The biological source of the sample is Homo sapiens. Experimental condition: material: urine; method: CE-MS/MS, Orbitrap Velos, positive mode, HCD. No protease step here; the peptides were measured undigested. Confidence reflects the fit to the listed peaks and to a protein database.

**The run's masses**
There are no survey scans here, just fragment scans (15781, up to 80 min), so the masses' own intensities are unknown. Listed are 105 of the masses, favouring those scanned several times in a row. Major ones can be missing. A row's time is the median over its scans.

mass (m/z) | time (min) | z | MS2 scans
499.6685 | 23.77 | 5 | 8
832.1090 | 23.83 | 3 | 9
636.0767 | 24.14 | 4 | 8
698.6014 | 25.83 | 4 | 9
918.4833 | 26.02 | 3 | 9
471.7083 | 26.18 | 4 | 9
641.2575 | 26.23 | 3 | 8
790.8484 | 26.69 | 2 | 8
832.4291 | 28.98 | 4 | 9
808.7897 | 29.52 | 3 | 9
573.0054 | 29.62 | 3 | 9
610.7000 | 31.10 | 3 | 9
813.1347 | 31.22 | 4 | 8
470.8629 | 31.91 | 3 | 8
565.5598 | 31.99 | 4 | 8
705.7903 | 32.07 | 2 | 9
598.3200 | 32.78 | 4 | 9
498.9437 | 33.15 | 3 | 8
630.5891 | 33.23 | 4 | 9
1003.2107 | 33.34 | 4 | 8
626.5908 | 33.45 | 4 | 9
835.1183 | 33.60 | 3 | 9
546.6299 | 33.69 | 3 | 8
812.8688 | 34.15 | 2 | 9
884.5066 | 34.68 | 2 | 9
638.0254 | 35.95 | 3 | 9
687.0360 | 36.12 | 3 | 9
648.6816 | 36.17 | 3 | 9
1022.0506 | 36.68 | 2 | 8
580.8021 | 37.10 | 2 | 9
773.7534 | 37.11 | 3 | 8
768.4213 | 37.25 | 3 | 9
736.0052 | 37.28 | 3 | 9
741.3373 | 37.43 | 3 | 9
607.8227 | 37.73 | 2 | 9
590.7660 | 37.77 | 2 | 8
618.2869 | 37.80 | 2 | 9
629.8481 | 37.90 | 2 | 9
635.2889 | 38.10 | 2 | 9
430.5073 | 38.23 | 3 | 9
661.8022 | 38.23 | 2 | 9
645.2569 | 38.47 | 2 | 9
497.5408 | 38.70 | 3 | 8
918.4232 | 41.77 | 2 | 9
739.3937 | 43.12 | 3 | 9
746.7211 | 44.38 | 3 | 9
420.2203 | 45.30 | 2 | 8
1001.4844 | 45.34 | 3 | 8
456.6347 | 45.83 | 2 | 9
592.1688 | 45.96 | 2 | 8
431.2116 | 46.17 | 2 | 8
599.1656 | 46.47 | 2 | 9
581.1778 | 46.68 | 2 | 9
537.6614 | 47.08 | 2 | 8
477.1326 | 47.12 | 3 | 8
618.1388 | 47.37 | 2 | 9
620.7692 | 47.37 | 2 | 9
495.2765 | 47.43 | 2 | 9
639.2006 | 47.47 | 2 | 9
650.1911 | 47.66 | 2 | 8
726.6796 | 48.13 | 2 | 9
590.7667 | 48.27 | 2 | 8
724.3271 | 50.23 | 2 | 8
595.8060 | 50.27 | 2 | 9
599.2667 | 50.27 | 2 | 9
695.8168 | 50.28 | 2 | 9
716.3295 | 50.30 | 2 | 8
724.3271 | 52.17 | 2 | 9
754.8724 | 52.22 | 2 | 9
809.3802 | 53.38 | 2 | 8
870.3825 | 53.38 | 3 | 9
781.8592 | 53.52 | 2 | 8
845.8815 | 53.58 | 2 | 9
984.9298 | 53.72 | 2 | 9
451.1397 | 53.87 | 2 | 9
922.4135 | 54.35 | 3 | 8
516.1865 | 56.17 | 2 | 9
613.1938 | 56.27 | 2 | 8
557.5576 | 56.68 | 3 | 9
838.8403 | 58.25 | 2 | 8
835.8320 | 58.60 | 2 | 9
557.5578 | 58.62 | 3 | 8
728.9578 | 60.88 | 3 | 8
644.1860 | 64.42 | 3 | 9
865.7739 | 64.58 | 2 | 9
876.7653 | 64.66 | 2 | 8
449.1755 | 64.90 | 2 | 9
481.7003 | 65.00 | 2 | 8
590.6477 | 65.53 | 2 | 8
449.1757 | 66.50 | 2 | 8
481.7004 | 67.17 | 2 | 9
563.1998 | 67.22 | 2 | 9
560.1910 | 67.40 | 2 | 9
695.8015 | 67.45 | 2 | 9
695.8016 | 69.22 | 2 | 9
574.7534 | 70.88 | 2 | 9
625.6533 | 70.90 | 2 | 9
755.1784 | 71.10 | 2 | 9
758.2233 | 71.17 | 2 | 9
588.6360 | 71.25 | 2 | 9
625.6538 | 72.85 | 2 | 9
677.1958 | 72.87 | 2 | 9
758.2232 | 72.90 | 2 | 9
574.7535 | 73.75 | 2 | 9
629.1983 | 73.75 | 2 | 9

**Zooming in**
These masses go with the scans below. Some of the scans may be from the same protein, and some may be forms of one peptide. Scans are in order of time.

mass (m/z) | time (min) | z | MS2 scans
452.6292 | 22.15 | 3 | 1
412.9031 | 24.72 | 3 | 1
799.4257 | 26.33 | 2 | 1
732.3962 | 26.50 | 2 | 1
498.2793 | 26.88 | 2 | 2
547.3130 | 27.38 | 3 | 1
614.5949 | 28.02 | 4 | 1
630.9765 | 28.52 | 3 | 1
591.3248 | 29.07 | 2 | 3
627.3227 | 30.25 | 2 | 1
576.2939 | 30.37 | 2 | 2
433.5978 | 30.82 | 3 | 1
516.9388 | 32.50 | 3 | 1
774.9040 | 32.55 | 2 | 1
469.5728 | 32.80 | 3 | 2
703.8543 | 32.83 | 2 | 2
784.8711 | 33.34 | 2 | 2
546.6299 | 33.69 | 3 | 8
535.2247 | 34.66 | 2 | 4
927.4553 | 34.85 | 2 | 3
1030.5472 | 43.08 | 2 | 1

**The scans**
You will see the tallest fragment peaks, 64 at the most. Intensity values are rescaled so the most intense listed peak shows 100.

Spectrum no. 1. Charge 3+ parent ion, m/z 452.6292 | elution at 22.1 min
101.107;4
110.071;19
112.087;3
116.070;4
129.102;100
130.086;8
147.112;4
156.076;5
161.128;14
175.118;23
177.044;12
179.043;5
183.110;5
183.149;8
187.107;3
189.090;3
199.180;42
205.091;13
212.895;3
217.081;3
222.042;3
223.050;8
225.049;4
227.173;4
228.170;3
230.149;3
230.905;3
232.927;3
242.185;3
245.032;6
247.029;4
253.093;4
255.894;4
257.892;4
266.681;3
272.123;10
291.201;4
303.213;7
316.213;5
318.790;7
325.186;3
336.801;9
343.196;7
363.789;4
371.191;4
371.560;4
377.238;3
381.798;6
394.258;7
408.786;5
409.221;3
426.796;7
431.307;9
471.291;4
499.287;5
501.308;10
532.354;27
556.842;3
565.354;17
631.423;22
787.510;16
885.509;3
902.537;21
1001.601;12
First choice: LIKVDGVVTKKR, 99%
Source protein: Klotho (KL, Q9UEF7)
Annotation:
101.107: imm(K)
112.087: imm(R-17)
175.118: y1
199.180: a2
227.173: b2
266.681: y4^2
272.123: internal VDG
303.213: y2
316.213: y5^2
343.196: internal KVD
371.191: internal VDGV
377.238: y10^3
394.258: y7^2
431.307: y3
501.308: y9^2
532.354: y4
556.842: y10-17^2
565.354: y10^2
631.423: y5
787.510: y7
885.509: y8-17
902.537: y8
1001.601: y9

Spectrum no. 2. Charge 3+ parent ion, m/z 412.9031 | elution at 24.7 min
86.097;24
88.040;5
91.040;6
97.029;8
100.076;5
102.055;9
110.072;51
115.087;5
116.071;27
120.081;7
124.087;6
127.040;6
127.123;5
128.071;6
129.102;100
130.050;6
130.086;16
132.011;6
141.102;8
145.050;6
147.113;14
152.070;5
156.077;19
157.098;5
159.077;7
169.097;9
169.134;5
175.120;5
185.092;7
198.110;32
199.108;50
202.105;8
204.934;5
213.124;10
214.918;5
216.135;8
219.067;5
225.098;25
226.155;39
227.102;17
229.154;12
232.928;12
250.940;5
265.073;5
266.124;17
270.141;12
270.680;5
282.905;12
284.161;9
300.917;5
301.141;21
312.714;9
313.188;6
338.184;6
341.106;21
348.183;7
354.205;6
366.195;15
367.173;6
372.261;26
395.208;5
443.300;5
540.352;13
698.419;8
First choice: PEPSKSAPAPKK, 99%
Source protein: Histone H2B type 1-N (H2BC15, Q99877) (or a close relative)
Annotation:
102.055: imm(E)
129.102: y1-18
130.086: y1-17
147.113: y1
199.108: a2
227.102: b2
270.141: b5^2
270.680: y5^2
372.261: y3
443.300: y4
540.352: y5
698.419: y7

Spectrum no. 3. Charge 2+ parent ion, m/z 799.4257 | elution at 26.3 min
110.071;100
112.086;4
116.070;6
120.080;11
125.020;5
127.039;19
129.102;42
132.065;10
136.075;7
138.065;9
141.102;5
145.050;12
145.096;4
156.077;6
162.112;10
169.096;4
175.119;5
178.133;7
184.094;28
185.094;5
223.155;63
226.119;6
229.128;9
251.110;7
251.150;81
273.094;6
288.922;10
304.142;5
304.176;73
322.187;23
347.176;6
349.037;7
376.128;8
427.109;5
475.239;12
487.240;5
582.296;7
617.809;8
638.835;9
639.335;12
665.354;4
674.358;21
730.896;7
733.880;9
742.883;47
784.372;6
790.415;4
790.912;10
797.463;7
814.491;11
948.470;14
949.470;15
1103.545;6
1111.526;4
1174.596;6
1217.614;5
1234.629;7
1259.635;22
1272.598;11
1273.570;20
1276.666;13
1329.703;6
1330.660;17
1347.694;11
First choice: HLAPYSDELRQRL, 99%
Source protein: Apolipoprotein A-I (APOA1, P02647)
Annotation:
110.071: imm(H)
112.086: imm(R-17)
136.075: imm(Y)
141.102: internal AP-28
169.096: internal AP
223.155: a2
251.150: b2
304.176: b3-18
322.187: b3
582.296: b5
638.835: y10^2
639.335: y10^2 M+1
665.354: y11-18^2
674.358: y11^2
730.896: y12^2
733.880: b12^2
784.372: b7
790.415: prec-18^2
790.912: prec-17^2
797.463: y6-17
814.491: y6
1259.635: y10-17
1276.666: y10
1329.703: y11-18
1330.660: y11-17
1347.694: y11

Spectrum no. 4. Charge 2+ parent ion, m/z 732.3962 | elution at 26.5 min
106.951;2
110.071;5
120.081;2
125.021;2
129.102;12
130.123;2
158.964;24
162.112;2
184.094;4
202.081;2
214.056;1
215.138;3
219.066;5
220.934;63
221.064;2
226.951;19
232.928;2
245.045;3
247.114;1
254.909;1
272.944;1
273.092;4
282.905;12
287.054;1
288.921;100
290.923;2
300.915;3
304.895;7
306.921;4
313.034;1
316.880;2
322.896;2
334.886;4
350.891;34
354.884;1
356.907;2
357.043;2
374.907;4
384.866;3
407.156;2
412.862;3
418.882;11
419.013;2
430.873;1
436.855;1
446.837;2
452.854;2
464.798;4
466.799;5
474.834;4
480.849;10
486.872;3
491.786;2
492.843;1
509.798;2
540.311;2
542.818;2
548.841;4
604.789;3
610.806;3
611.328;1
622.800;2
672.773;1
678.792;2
First choice: LEKDLRDKVNSF, 60%; else another sequence or form, 40%
Source protein: Apolipoprotein A-IV (APOA4, P06727), if the peptide is right
Annotation:
120.081: imm(F)
215.138: a2
540.311: b9-18^2
611.328: y10^2

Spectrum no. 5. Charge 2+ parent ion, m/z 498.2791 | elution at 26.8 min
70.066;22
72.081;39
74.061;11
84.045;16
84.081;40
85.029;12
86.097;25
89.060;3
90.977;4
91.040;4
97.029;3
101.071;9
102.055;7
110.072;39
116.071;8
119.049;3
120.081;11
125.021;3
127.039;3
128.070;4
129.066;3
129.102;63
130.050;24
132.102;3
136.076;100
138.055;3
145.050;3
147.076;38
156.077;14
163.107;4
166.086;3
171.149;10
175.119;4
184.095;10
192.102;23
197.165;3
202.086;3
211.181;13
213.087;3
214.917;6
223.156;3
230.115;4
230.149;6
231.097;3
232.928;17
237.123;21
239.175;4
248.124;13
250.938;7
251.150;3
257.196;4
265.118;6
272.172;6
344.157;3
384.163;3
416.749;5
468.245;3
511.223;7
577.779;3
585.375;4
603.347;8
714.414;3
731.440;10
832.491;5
First choice: YTKKLNTQ, 90%
Source protein: Apolipoprotein A-I (APOA1, P02647)
Annotation:
74.061: imm(T)
84.045: imm(Q-17)
84.081: imm(K-17)
86.097: imm(L/I)
101.071: imm(Q)
129.066: y1-18
130.050: y1-17
136.076: imm(Y)
147.076: y1
230.115: y2-18
231.097: y2-17
237.123: a2
248.124: y2
265.118: b2
344.157: y3-18
416.749: y7^2
603.347: y5
714.414: y6-17
731.440: y6
832.491: y7

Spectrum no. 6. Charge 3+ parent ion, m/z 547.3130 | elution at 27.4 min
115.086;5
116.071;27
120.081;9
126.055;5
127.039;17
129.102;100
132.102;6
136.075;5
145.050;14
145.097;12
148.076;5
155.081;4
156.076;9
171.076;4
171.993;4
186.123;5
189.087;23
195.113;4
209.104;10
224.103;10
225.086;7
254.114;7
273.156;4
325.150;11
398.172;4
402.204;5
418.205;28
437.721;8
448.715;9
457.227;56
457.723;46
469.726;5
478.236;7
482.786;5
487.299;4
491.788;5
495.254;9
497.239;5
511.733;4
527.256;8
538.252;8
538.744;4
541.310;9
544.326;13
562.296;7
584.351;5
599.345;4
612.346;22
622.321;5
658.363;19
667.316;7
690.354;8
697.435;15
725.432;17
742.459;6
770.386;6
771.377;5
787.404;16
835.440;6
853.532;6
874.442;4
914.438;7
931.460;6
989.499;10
First choice: AARLEALKENGGARLA, 90%
Source protein: Apolipoprotein A-I (APOA1, P02647)
Annotation:
115.086: a2
482.786: b9-18^2
487.299: y5
491.788: b9^2
541.310: b5
544.326: y6
584.351: a6
612.346: b6
658.363: y7
697.435: a7
725.432: b7
770.386: y8-17
787.404: y8
853.532: b8

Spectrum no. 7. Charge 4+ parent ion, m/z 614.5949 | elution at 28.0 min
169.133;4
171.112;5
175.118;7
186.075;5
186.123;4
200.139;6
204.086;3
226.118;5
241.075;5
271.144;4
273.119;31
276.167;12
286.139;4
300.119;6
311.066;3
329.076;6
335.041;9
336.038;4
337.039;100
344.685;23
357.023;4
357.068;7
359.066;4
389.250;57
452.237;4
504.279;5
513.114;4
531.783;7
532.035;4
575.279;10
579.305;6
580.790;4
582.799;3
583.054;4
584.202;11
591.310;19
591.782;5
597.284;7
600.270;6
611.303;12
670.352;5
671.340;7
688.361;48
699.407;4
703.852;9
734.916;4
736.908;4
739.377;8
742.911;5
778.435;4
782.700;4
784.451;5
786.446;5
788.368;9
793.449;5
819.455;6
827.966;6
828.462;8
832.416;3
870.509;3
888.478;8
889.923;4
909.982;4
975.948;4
First choice: VAKNTNNKISRLLDSLPSDTRL, 90%
Source protein: Plasma protease C1 inhibitor (SERPING1, P05155)
Annotation:
171.112: b2
186.123: y3-18^2
300.119: internal PSD
344.685: y6^2
389.250: y3
504.279: y4
591.310: y5
670.352: y6-18
671.340: y6-17
688.361: y6
736.908: y13^2
784.451: b14^2
793.449: y14^2
819.455: b15-17^2
827.966: b15^2
828.462: b15^2 M+1
888.478: y8

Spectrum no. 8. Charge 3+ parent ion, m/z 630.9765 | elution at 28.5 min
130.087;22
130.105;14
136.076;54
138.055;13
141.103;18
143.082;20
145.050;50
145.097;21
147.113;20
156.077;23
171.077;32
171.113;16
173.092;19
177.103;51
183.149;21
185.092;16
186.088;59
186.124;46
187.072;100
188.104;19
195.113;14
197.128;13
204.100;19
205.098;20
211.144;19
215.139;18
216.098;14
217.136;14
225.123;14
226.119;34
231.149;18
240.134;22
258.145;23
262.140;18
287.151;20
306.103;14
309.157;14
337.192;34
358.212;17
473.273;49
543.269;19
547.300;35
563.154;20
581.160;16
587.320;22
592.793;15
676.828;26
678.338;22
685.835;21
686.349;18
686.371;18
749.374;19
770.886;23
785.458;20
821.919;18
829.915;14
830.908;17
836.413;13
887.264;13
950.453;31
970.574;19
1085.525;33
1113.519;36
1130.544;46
First choice: FRKDMASNYKELGFQG, 99%
Source protein: Myoglobin (MB, P02144)
Annotation:
136.076: imm(Y)
186.088: y2-18
187.072: y2-17
204.100: y2
287.151: b2-17
547.300: b4
676.828: b11-18^2
678.338: b5
685.835: b11^2
749.374: b6
770.886: b13^2
836.413: b7
950.453: b8
1085.525: a9
1113.519: b9

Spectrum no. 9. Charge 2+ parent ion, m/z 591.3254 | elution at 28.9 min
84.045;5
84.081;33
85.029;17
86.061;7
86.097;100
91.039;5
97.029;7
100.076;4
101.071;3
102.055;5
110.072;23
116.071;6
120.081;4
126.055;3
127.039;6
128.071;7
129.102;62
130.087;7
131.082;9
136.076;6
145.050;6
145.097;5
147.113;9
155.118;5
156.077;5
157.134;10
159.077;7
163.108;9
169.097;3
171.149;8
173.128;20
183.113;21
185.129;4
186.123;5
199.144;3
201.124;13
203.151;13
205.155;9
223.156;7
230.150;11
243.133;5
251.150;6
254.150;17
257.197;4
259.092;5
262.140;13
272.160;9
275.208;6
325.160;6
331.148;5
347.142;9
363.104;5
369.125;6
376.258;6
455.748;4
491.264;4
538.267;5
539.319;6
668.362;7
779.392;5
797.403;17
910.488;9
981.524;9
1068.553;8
First choice: LSALEEYTKK, 99%
Source protein: Apolipoprotein A-I (APOA1, P02647)
Annotation:
84.045: imm(E-18)
84.081: imm(K-17)
86.097: imm(L/I)
102.055: imm(E)
129.102: y1-18
130.087: y1-17
131.082: internal SA-28
136.076: imm(Y)
147.113: y1
157.134: internal AL-28
159.077: internal SA
173.128: a2
183.113: b2-18
185.129: internal AL
201.124: b2
230.150: internal TK
243.133: internal LE
254.150: b3-18
257.197: y2-18
259.092: internal EE
272.160: b3
275.208: y2
376.258: y3
455.748: y7^2
491.264: y8^2
539.319: y4
668.362: y5
779.392: y6-18
797.403: y6
910.488: y7
981.524: y8
1068.553: y9

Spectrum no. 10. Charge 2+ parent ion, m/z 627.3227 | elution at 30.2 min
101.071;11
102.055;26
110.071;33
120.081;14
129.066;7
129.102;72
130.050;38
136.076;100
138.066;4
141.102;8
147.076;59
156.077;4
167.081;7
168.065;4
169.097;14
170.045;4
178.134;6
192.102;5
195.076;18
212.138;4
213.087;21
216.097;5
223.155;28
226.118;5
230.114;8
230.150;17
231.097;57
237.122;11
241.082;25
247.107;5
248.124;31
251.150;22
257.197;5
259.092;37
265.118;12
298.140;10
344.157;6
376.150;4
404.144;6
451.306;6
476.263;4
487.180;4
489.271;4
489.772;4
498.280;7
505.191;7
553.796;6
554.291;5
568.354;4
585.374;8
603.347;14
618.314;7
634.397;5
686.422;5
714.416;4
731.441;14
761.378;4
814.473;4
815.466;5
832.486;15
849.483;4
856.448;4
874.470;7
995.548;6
Against scan 5, the neutral mass is about 258.09 Da heavier. The peaks in common include that scan's y1, y2, y5, y6 and y7.
First choice: EEYTKKLNTQ, 98%
Source protein: Apolipoprotein A-I (APOA1, P02647)
Annotation:
101.071: imm(Q)
102.055: a1
129.066: y1-18
130.050: y1-17
136.076: imm(Y)
147.076: y1
212.138: internal TK-18
216.097: internal NT
230.114: y2-18
230.150: internal TK
231.097: a2
237.122: internal YT-28
241.082: b2-18
247.107: internal YT-18
248.124: y2
257.197: internal KK
259.092: b2
265.118: internal YT
344.157: y3-18
404.144: b3-18
489.271: y8-18^2
489.772: y8-18^2 M+1
498.280: y8^2
505.191: b4-18
553.796: y9-18^2
554.291: b9^2
603.347: y5
618.314: prec-18^2
714.416: y6-17
731.441: y6
761.378: b6-18
814.473: y7-18
815.466: y7-17
832.486: y7
874.470: b7-18
995.548: y8

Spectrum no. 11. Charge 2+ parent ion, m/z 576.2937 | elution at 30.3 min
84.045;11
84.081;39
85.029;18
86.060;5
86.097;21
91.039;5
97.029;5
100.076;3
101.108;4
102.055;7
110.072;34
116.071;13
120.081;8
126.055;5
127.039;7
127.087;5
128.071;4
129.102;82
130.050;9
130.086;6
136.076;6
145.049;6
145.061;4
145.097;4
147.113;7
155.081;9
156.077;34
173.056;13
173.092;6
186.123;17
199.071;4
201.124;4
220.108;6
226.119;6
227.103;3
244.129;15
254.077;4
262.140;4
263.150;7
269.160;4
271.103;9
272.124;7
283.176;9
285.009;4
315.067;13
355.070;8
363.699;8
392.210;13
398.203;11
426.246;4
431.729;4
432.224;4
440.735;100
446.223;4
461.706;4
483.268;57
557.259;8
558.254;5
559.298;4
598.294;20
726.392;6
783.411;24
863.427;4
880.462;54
First choice: DGVPGKDGPRGP, 99%
Source protein: Collagen alpha-1(III) chain (COL3A1, P02461)
Annotation:
84.081: imm(K-17)
101.108: imm(K)
116.071: y1
145.061: a2
155.081: y2-18
173.056: b2
173.092: y2
186.123: internal GK
244.129: a3
272.124: b3
283.176: internal PGK
363.699: y7^2
392.210: y8^2
398.203: internal PGKD
426.246: y4
431.729: y9-18^2
432.224: y9-17^2
440.735: y9^2
483.268: y5
598.294: y6
726.392: y7
783.411: y8
880.462: y9

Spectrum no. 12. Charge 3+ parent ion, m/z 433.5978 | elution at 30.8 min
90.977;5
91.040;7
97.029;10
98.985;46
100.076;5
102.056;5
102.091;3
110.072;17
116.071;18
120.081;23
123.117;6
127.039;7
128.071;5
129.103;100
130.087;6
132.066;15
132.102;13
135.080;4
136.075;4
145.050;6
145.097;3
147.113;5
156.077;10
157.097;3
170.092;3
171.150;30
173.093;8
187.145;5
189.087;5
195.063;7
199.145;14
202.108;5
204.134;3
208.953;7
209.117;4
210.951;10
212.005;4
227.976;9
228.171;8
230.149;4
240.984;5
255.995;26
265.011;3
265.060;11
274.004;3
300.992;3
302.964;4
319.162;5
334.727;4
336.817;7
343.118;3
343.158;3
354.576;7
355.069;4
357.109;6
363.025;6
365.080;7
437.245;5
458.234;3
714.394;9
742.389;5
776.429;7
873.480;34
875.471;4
First choice: VVVKPSSTRGGVL, 90%
Source protein: Collagen alpha-1(XV) chain (COL15A1, P39059)
Annotation:
132.102: y1
171.150: a2
199.145: b2
437.245: y9^2
776.429: y8
873.480: y9

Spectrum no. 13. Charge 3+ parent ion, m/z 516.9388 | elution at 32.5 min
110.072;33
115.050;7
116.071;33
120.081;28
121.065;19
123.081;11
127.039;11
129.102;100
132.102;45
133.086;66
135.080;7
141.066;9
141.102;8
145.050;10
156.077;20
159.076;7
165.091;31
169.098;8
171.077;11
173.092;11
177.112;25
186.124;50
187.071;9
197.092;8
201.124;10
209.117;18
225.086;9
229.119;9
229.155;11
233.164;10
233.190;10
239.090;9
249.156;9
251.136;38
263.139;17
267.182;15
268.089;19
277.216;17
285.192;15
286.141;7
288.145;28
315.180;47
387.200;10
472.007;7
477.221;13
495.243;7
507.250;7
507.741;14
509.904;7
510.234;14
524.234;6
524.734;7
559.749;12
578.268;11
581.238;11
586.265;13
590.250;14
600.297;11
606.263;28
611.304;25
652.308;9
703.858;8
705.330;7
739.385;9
First choice: GKVEADIPGHGQEVL, 90%
Source protein: Myoglobin (MB, P02144)
Annotation:
110.072: imm(H)
132.102: y1
169.098: b2-17
186.124: b2
267.182: b3-18
285.192: b3
600.297: b6

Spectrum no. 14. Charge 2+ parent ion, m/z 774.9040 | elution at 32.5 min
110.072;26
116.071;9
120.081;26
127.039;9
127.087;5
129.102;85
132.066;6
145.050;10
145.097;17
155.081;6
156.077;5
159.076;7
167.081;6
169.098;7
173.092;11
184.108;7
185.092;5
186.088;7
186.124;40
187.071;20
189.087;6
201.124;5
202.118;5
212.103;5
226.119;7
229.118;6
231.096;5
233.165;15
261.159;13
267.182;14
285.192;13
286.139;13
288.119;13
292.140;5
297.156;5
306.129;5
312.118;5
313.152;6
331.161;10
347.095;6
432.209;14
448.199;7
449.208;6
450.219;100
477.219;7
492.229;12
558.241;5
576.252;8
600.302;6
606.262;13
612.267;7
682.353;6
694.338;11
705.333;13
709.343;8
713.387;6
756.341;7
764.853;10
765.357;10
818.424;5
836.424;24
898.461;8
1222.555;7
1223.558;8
Same neutral mass as scan 13, at another charge and at about the same time. The peaks in common include scan 13's b2, b3 and b6.
First choice: GKVEADIPGHGQEVL, 90%
Source protein: Myoglobin (MB, P02144)
Annotation:
110.072: imm(H)
169.098: b2-17
186.124: b2
267.182: b3-18
285.192: b3
600.302: b6
682.353: y6
713.387: b7
818.424: y8-18
836.424: y8

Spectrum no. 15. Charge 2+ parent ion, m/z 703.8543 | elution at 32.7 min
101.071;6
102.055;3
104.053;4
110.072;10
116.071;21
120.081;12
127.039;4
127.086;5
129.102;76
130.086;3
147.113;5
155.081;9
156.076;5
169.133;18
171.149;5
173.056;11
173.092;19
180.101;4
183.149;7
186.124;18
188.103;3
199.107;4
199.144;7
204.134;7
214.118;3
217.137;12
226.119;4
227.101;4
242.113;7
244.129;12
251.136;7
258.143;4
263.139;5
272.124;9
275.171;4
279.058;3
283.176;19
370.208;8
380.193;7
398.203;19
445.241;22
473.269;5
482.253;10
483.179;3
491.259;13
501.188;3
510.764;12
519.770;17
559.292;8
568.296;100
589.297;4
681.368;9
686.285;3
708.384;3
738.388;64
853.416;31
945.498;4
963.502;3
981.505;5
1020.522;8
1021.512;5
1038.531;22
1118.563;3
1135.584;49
Against scan 11, this peptide measures about 255.12 Da heavier. Recurring here: scan 11's b2, b3, y1 and y2. Shifted by that mass, divided by the ion's charge: that scan's y4 to 681.368 (y7 here), y5 to 738.388 (y8 here), y6 to 853.416 (y9 here), y7 to 981.505 (y10 here), y7^2 to 491.259 (y10^2 here).
First choice: DGVPGKDGPRGPTGP, 99%
Source protein: Collagen alpha-1(III) chain (COL3A1, P02461)
Annotation:
116.071: y1
155.081: y2-18
173.056: b2
173.092: y2
186.124: internal GK
199.107: internal PT
244.129: a3
272.124: b3
283.176: internal PGK
398.203: internal PGKD
482.253: y10-18^2
491.259: y10^2
510.764: y11-18^2
519.770: y11^2
559.292: y12-18^2
568.296: y12^2
681.368: y7
738.388: y8
853.416: y9
963.502: y10-18
981.505: y10
1020.522: y11-18
1021.512: y11-17
1038.531: y11
1118.563: y12-17
1135.584: y12

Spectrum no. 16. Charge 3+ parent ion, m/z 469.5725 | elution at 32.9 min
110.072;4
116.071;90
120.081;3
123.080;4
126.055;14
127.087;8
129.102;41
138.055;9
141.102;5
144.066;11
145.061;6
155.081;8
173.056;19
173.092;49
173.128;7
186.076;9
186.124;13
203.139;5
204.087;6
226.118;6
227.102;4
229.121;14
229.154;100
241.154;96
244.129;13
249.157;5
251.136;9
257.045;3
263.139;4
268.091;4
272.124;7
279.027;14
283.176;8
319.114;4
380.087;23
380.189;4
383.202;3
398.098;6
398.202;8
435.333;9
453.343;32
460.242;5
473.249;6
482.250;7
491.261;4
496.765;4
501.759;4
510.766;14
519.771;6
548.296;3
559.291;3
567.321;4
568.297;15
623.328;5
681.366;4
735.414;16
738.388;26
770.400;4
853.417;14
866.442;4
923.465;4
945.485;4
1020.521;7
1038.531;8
Same neutral mass as scan 15, at another charge and at about the same time. Shared peaks include that scan's y2, y7, y8, y9, y10^2, y11, y11^2 and y12^2.
First choice: DGVPGKDGPRGPTGP, 99%
Source protein: Collagen alpha-1(III) chain (COL3A1, P02461)
Annotation:
116.071: y1
145.061: a2
155.081: y2-18
173.056: b2
173.092: y2
244.129: a3
272.124: b3
283.176: internal PGK
398.202: internal PGKD
482.250: y10-18^2
491.261: y10^2
510.766: y11-18^2
519.771: y11^2
559.291: y12-18^2
568.297: y12^2
681.366: y7
738.388: y8
853.417: y9
1020.521: y11-18
1038.531: y11

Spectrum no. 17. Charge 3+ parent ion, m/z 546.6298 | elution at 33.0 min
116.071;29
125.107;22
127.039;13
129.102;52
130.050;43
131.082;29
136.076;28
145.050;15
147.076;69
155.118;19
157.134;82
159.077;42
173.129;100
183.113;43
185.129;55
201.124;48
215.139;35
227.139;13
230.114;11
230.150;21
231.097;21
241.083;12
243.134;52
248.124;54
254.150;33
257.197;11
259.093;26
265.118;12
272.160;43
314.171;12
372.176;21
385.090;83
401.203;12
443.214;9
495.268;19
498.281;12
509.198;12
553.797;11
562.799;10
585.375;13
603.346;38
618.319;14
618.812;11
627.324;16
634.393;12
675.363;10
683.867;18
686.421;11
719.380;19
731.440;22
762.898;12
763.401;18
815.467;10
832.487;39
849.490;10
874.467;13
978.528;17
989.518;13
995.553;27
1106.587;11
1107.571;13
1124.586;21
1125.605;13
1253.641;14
Compared with scan 10, the neutral mass is about 384.24 Da heavier. Recurring here: scan 10's y1, y2, y5, y6, y7, y8 and y8^2.
First choice: LSALEEYTKKLNTQ, 99%
Source protein: Apolipoprotein A-I (APOA1, P02647)
Annotation:
130.050: y1-17
131.082: internal SA-28
136.076: imm(Y)
147.076: y1
157.134: internal AL-28
159.077: internal SA
173.129: a2
183.113: b2-18
185.129: internal AL
201.124: b2
215.139: internal LE-28
230.114: y2-18
230.150: internal TK
231.097: y2-17
241.083: internal EE-18
243.134: internal LE
248.124: y2
254.150: b3-18
257.197: internal KK
259.093: internal EE
265.118: internal YT
272.160: b3
314.171: internal ALE
372.176: internal LEE
401.203: internal SALE
443.214: internal ALEE
498.281: y8^2
553.797: y9-18^2
562.799: y9^2
603.346: y5
618.319: y10-18^2
618.812: y10-17^2
627.324: y10^2
683.867: y11^2
719.380: y12^2
731.440: y6
762.898: y13^2
763.401: y13^2 M+1
815.467: y7-17
832.487: y7
978.528: y8-17
995.553: y8
1106.587: y9-18
1107.571: y9-17
1124.586: y9
1253.641: y10

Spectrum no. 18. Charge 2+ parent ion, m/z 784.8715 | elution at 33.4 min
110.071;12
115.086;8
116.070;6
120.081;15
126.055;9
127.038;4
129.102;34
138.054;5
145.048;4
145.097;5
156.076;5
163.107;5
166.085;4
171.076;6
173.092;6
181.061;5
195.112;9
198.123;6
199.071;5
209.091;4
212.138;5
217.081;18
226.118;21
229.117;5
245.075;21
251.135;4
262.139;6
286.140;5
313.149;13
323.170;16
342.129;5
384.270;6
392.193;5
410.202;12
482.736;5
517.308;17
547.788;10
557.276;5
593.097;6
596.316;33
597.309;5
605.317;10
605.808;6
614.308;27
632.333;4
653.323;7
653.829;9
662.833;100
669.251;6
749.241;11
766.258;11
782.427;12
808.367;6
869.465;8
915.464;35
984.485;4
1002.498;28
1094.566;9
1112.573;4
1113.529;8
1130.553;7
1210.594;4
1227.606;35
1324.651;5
First choice: DEPPQSPWDRVKD, 99%
Source protein: Apolipoprotein A-I (APOA1, P02647)
Annotation:
195.112: internal PP
198.123: internal PQ-28
217.081: a2
226.118: internal PQ
245.075: b2
262.139: y2
313.149: internal PQS
323.170: internal PPQ
342.129: b3
384.270: internal RVK
410.202: internal PPQS
517.308: y4
614.308: y10^2
632.333: y5
653.829: y11-18^2
662.833: y11^2
782.427: internal PWDRVK
915.464: y7
984.485: y8-18
1002.498: y8
1113.529: y9-17
1130.553: y9
1227.606: y10
1324.651: y11

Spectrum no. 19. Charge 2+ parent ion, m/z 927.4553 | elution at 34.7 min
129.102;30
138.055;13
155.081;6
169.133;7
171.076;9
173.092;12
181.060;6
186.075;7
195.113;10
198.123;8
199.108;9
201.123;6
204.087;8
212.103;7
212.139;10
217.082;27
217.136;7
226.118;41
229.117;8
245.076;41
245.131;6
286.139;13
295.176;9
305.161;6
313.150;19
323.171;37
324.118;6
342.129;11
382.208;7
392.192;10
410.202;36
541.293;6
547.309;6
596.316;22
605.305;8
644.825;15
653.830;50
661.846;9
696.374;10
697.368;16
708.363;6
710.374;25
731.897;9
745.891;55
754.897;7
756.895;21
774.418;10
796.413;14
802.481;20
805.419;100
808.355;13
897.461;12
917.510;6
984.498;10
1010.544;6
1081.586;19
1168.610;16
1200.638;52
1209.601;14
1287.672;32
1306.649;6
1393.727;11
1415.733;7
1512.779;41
Relative to scan 18, the neutral mass is about 285.17 Da heavier. Recurring here: that scan's b2 and b3. Shifted by that mass: that scan's y2 to 547.309 (y5 here), y4 to 802.481 (y7 here), y5 to 917.510 (y8 here), y7 to 1200.638 (y10 here), y8 to 1287.672 (y11 here).
First choice: DEPPQSPWDRVKDLAT, 99%
Source protein: Apolipoprotein A-I (APOA1, P02647)
Annotation:
173.092: y2-18
217.082: a2
245.076: b2
313.150: internal PQS
323.171: internal PPQ
324.118: b3-18
342.129: b3
410.202: internal PPQS
547.309: y5
708.363: y12^2
756.895: y13^2
796.413: y14-18^2
802.481: y7
805.419: y14^2
917.510: y8
1200.638: y10
1287.672: y11
1415.733: y12
1512.779: y13

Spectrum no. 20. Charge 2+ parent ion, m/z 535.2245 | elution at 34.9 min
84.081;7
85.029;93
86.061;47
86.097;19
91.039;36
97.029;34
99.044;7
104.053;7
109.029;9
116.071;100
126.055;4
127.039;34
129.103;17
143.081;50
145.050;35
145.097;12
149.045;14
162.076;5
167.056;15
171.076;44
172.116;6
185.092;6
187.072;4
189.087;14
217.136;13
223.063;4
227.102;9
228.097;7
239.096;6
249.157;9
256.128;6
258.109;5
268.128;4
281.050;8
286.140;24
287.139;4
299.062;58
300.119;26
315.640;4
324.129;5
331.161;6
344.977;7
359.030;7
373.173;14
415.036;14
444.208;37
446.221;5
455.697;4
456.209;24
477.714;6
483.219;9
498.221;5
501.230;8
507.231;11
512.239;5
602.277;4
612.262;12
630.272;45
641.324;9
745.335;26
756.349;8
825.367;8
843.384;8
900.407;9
First choice: no reliable match

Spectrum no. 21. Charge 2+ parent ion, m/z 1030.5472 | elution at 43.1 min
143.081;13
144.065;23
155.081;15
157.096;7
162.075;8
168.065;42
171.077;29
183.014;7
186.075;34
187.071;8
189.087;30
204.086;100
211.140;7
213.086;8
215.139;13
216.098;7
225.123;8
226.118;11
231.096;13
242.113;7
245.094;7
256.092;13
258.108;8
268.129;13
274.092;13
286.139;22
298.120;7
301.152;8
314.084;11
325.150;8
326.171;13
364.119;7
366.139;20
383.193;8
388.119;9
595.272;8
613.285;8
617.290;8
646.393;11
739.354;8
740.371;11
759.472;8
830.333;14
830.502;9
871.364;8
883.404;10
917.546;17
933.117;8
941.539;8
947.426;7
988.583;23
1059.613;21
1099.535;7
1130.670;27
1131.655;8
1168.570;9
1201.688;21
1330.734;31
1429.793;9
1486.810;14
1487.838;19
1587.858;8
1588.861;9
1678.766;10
First choice: ELTETGVEAAAASAISVARTL, 99%
Source protein: Plasma protease C1 inhibitor (SERPING1, P05155)
Annotation:
215.139: a2
225.123: b2-18
268.129: internal GVE-18
286.139: internal GVE
301.152: internal AAAS
326.171: b3-18
613.285: b6-18
646.393: y6
759.472: y7
830.502: y8
917.546: y9
988.583: y10
1059.613: y11
1130.670: y12
1201.688: y13
1330.734: y14
1429.793: y15
1486.810: y16
1587.858: y17
1588.861: y17 M+1

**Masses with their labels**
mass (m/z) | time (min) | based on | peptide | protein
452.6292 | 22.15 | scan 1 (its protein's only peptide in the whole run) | LIKVDGVVTKKR | KL (rests on one peptide)
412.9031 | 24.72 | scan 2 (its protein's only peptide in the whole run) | PEPSKSAPAPKK | H2BC15 (or a close relative) (rests on one peptide)
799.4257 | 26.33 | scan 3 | HLAPYSDELRQRL | APOA1
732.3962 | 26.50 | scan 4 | LEKDLRDKVNSF (uncertain) | APOA4, if the peptide is right
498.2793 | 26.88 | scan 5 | YTKKLNTQ | APOA1
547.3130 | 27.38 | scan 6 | AARLEALKENGGARLA | APOA1
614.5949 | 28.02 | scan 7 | VAKNTNNKISRLLDSLPSDTRL | SERPING1
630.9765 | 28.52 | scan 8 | FRKDMASNYKELGFQG | MB
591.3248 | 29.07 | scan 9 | LSALEEYTKK | APOA1
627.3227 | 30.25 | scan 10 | EEYTKKLNTQ | APOA1
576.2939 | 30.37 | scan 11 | DGVPGKDGPRGP | COL3A1
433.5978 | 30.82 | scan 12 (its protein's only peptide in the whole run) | VVVKPSSTRGGVL | COL15A1 (rests on one peptide)
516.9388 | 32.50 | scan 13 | GKVEADIPGHGQEVL | MB
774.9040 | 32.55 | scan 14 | GKVEADIPGHGQEVL | MB
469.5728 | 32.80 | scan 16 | DGVPGKDGPRGPTGP | COL3A1
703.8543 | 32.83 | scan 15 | DGVPGKDGPRGPTGP | COL3A1
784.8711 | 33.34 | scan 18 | DEPPQSPWDRVKD | APOA1
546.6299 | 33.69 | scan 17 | LSALEEYTKKLNTQ | APOA1
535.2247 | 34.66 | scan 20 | unknown | -
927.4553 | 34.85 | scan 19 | DEPPQSPWDRVKDLAT | APOA1
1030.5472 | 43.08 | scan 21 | ELTETGVEAAAASAISVARTL | SERPING1

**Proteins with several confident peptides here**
- Scans 3, 5, 6, 9, 10, 17, 18 and 19: 8 peptides of Apolipoprotein A-I (APOA1, P02647). These scans cover residues 25-40, 186-214 and 254-267 of its 267 residues.
- Scans 7 and 21: 2 peptides of Plasma protease C1 inhibitor (SERPING1, P05155). These scans cover residues 266-287 and 448-468 of its 500 residues.
- Scans 8, 13 and 14: 2 peptides of Myoglobin (MB, P02144). These scans cover residues 16-30 and 139-154 of its 154 residues.
- Scans 11, 15 and 16: 2 peptides of Collagen alpha-1(III) chain (COL3A1, P02461). These scans cover residues 752-766 of its 1466 residues.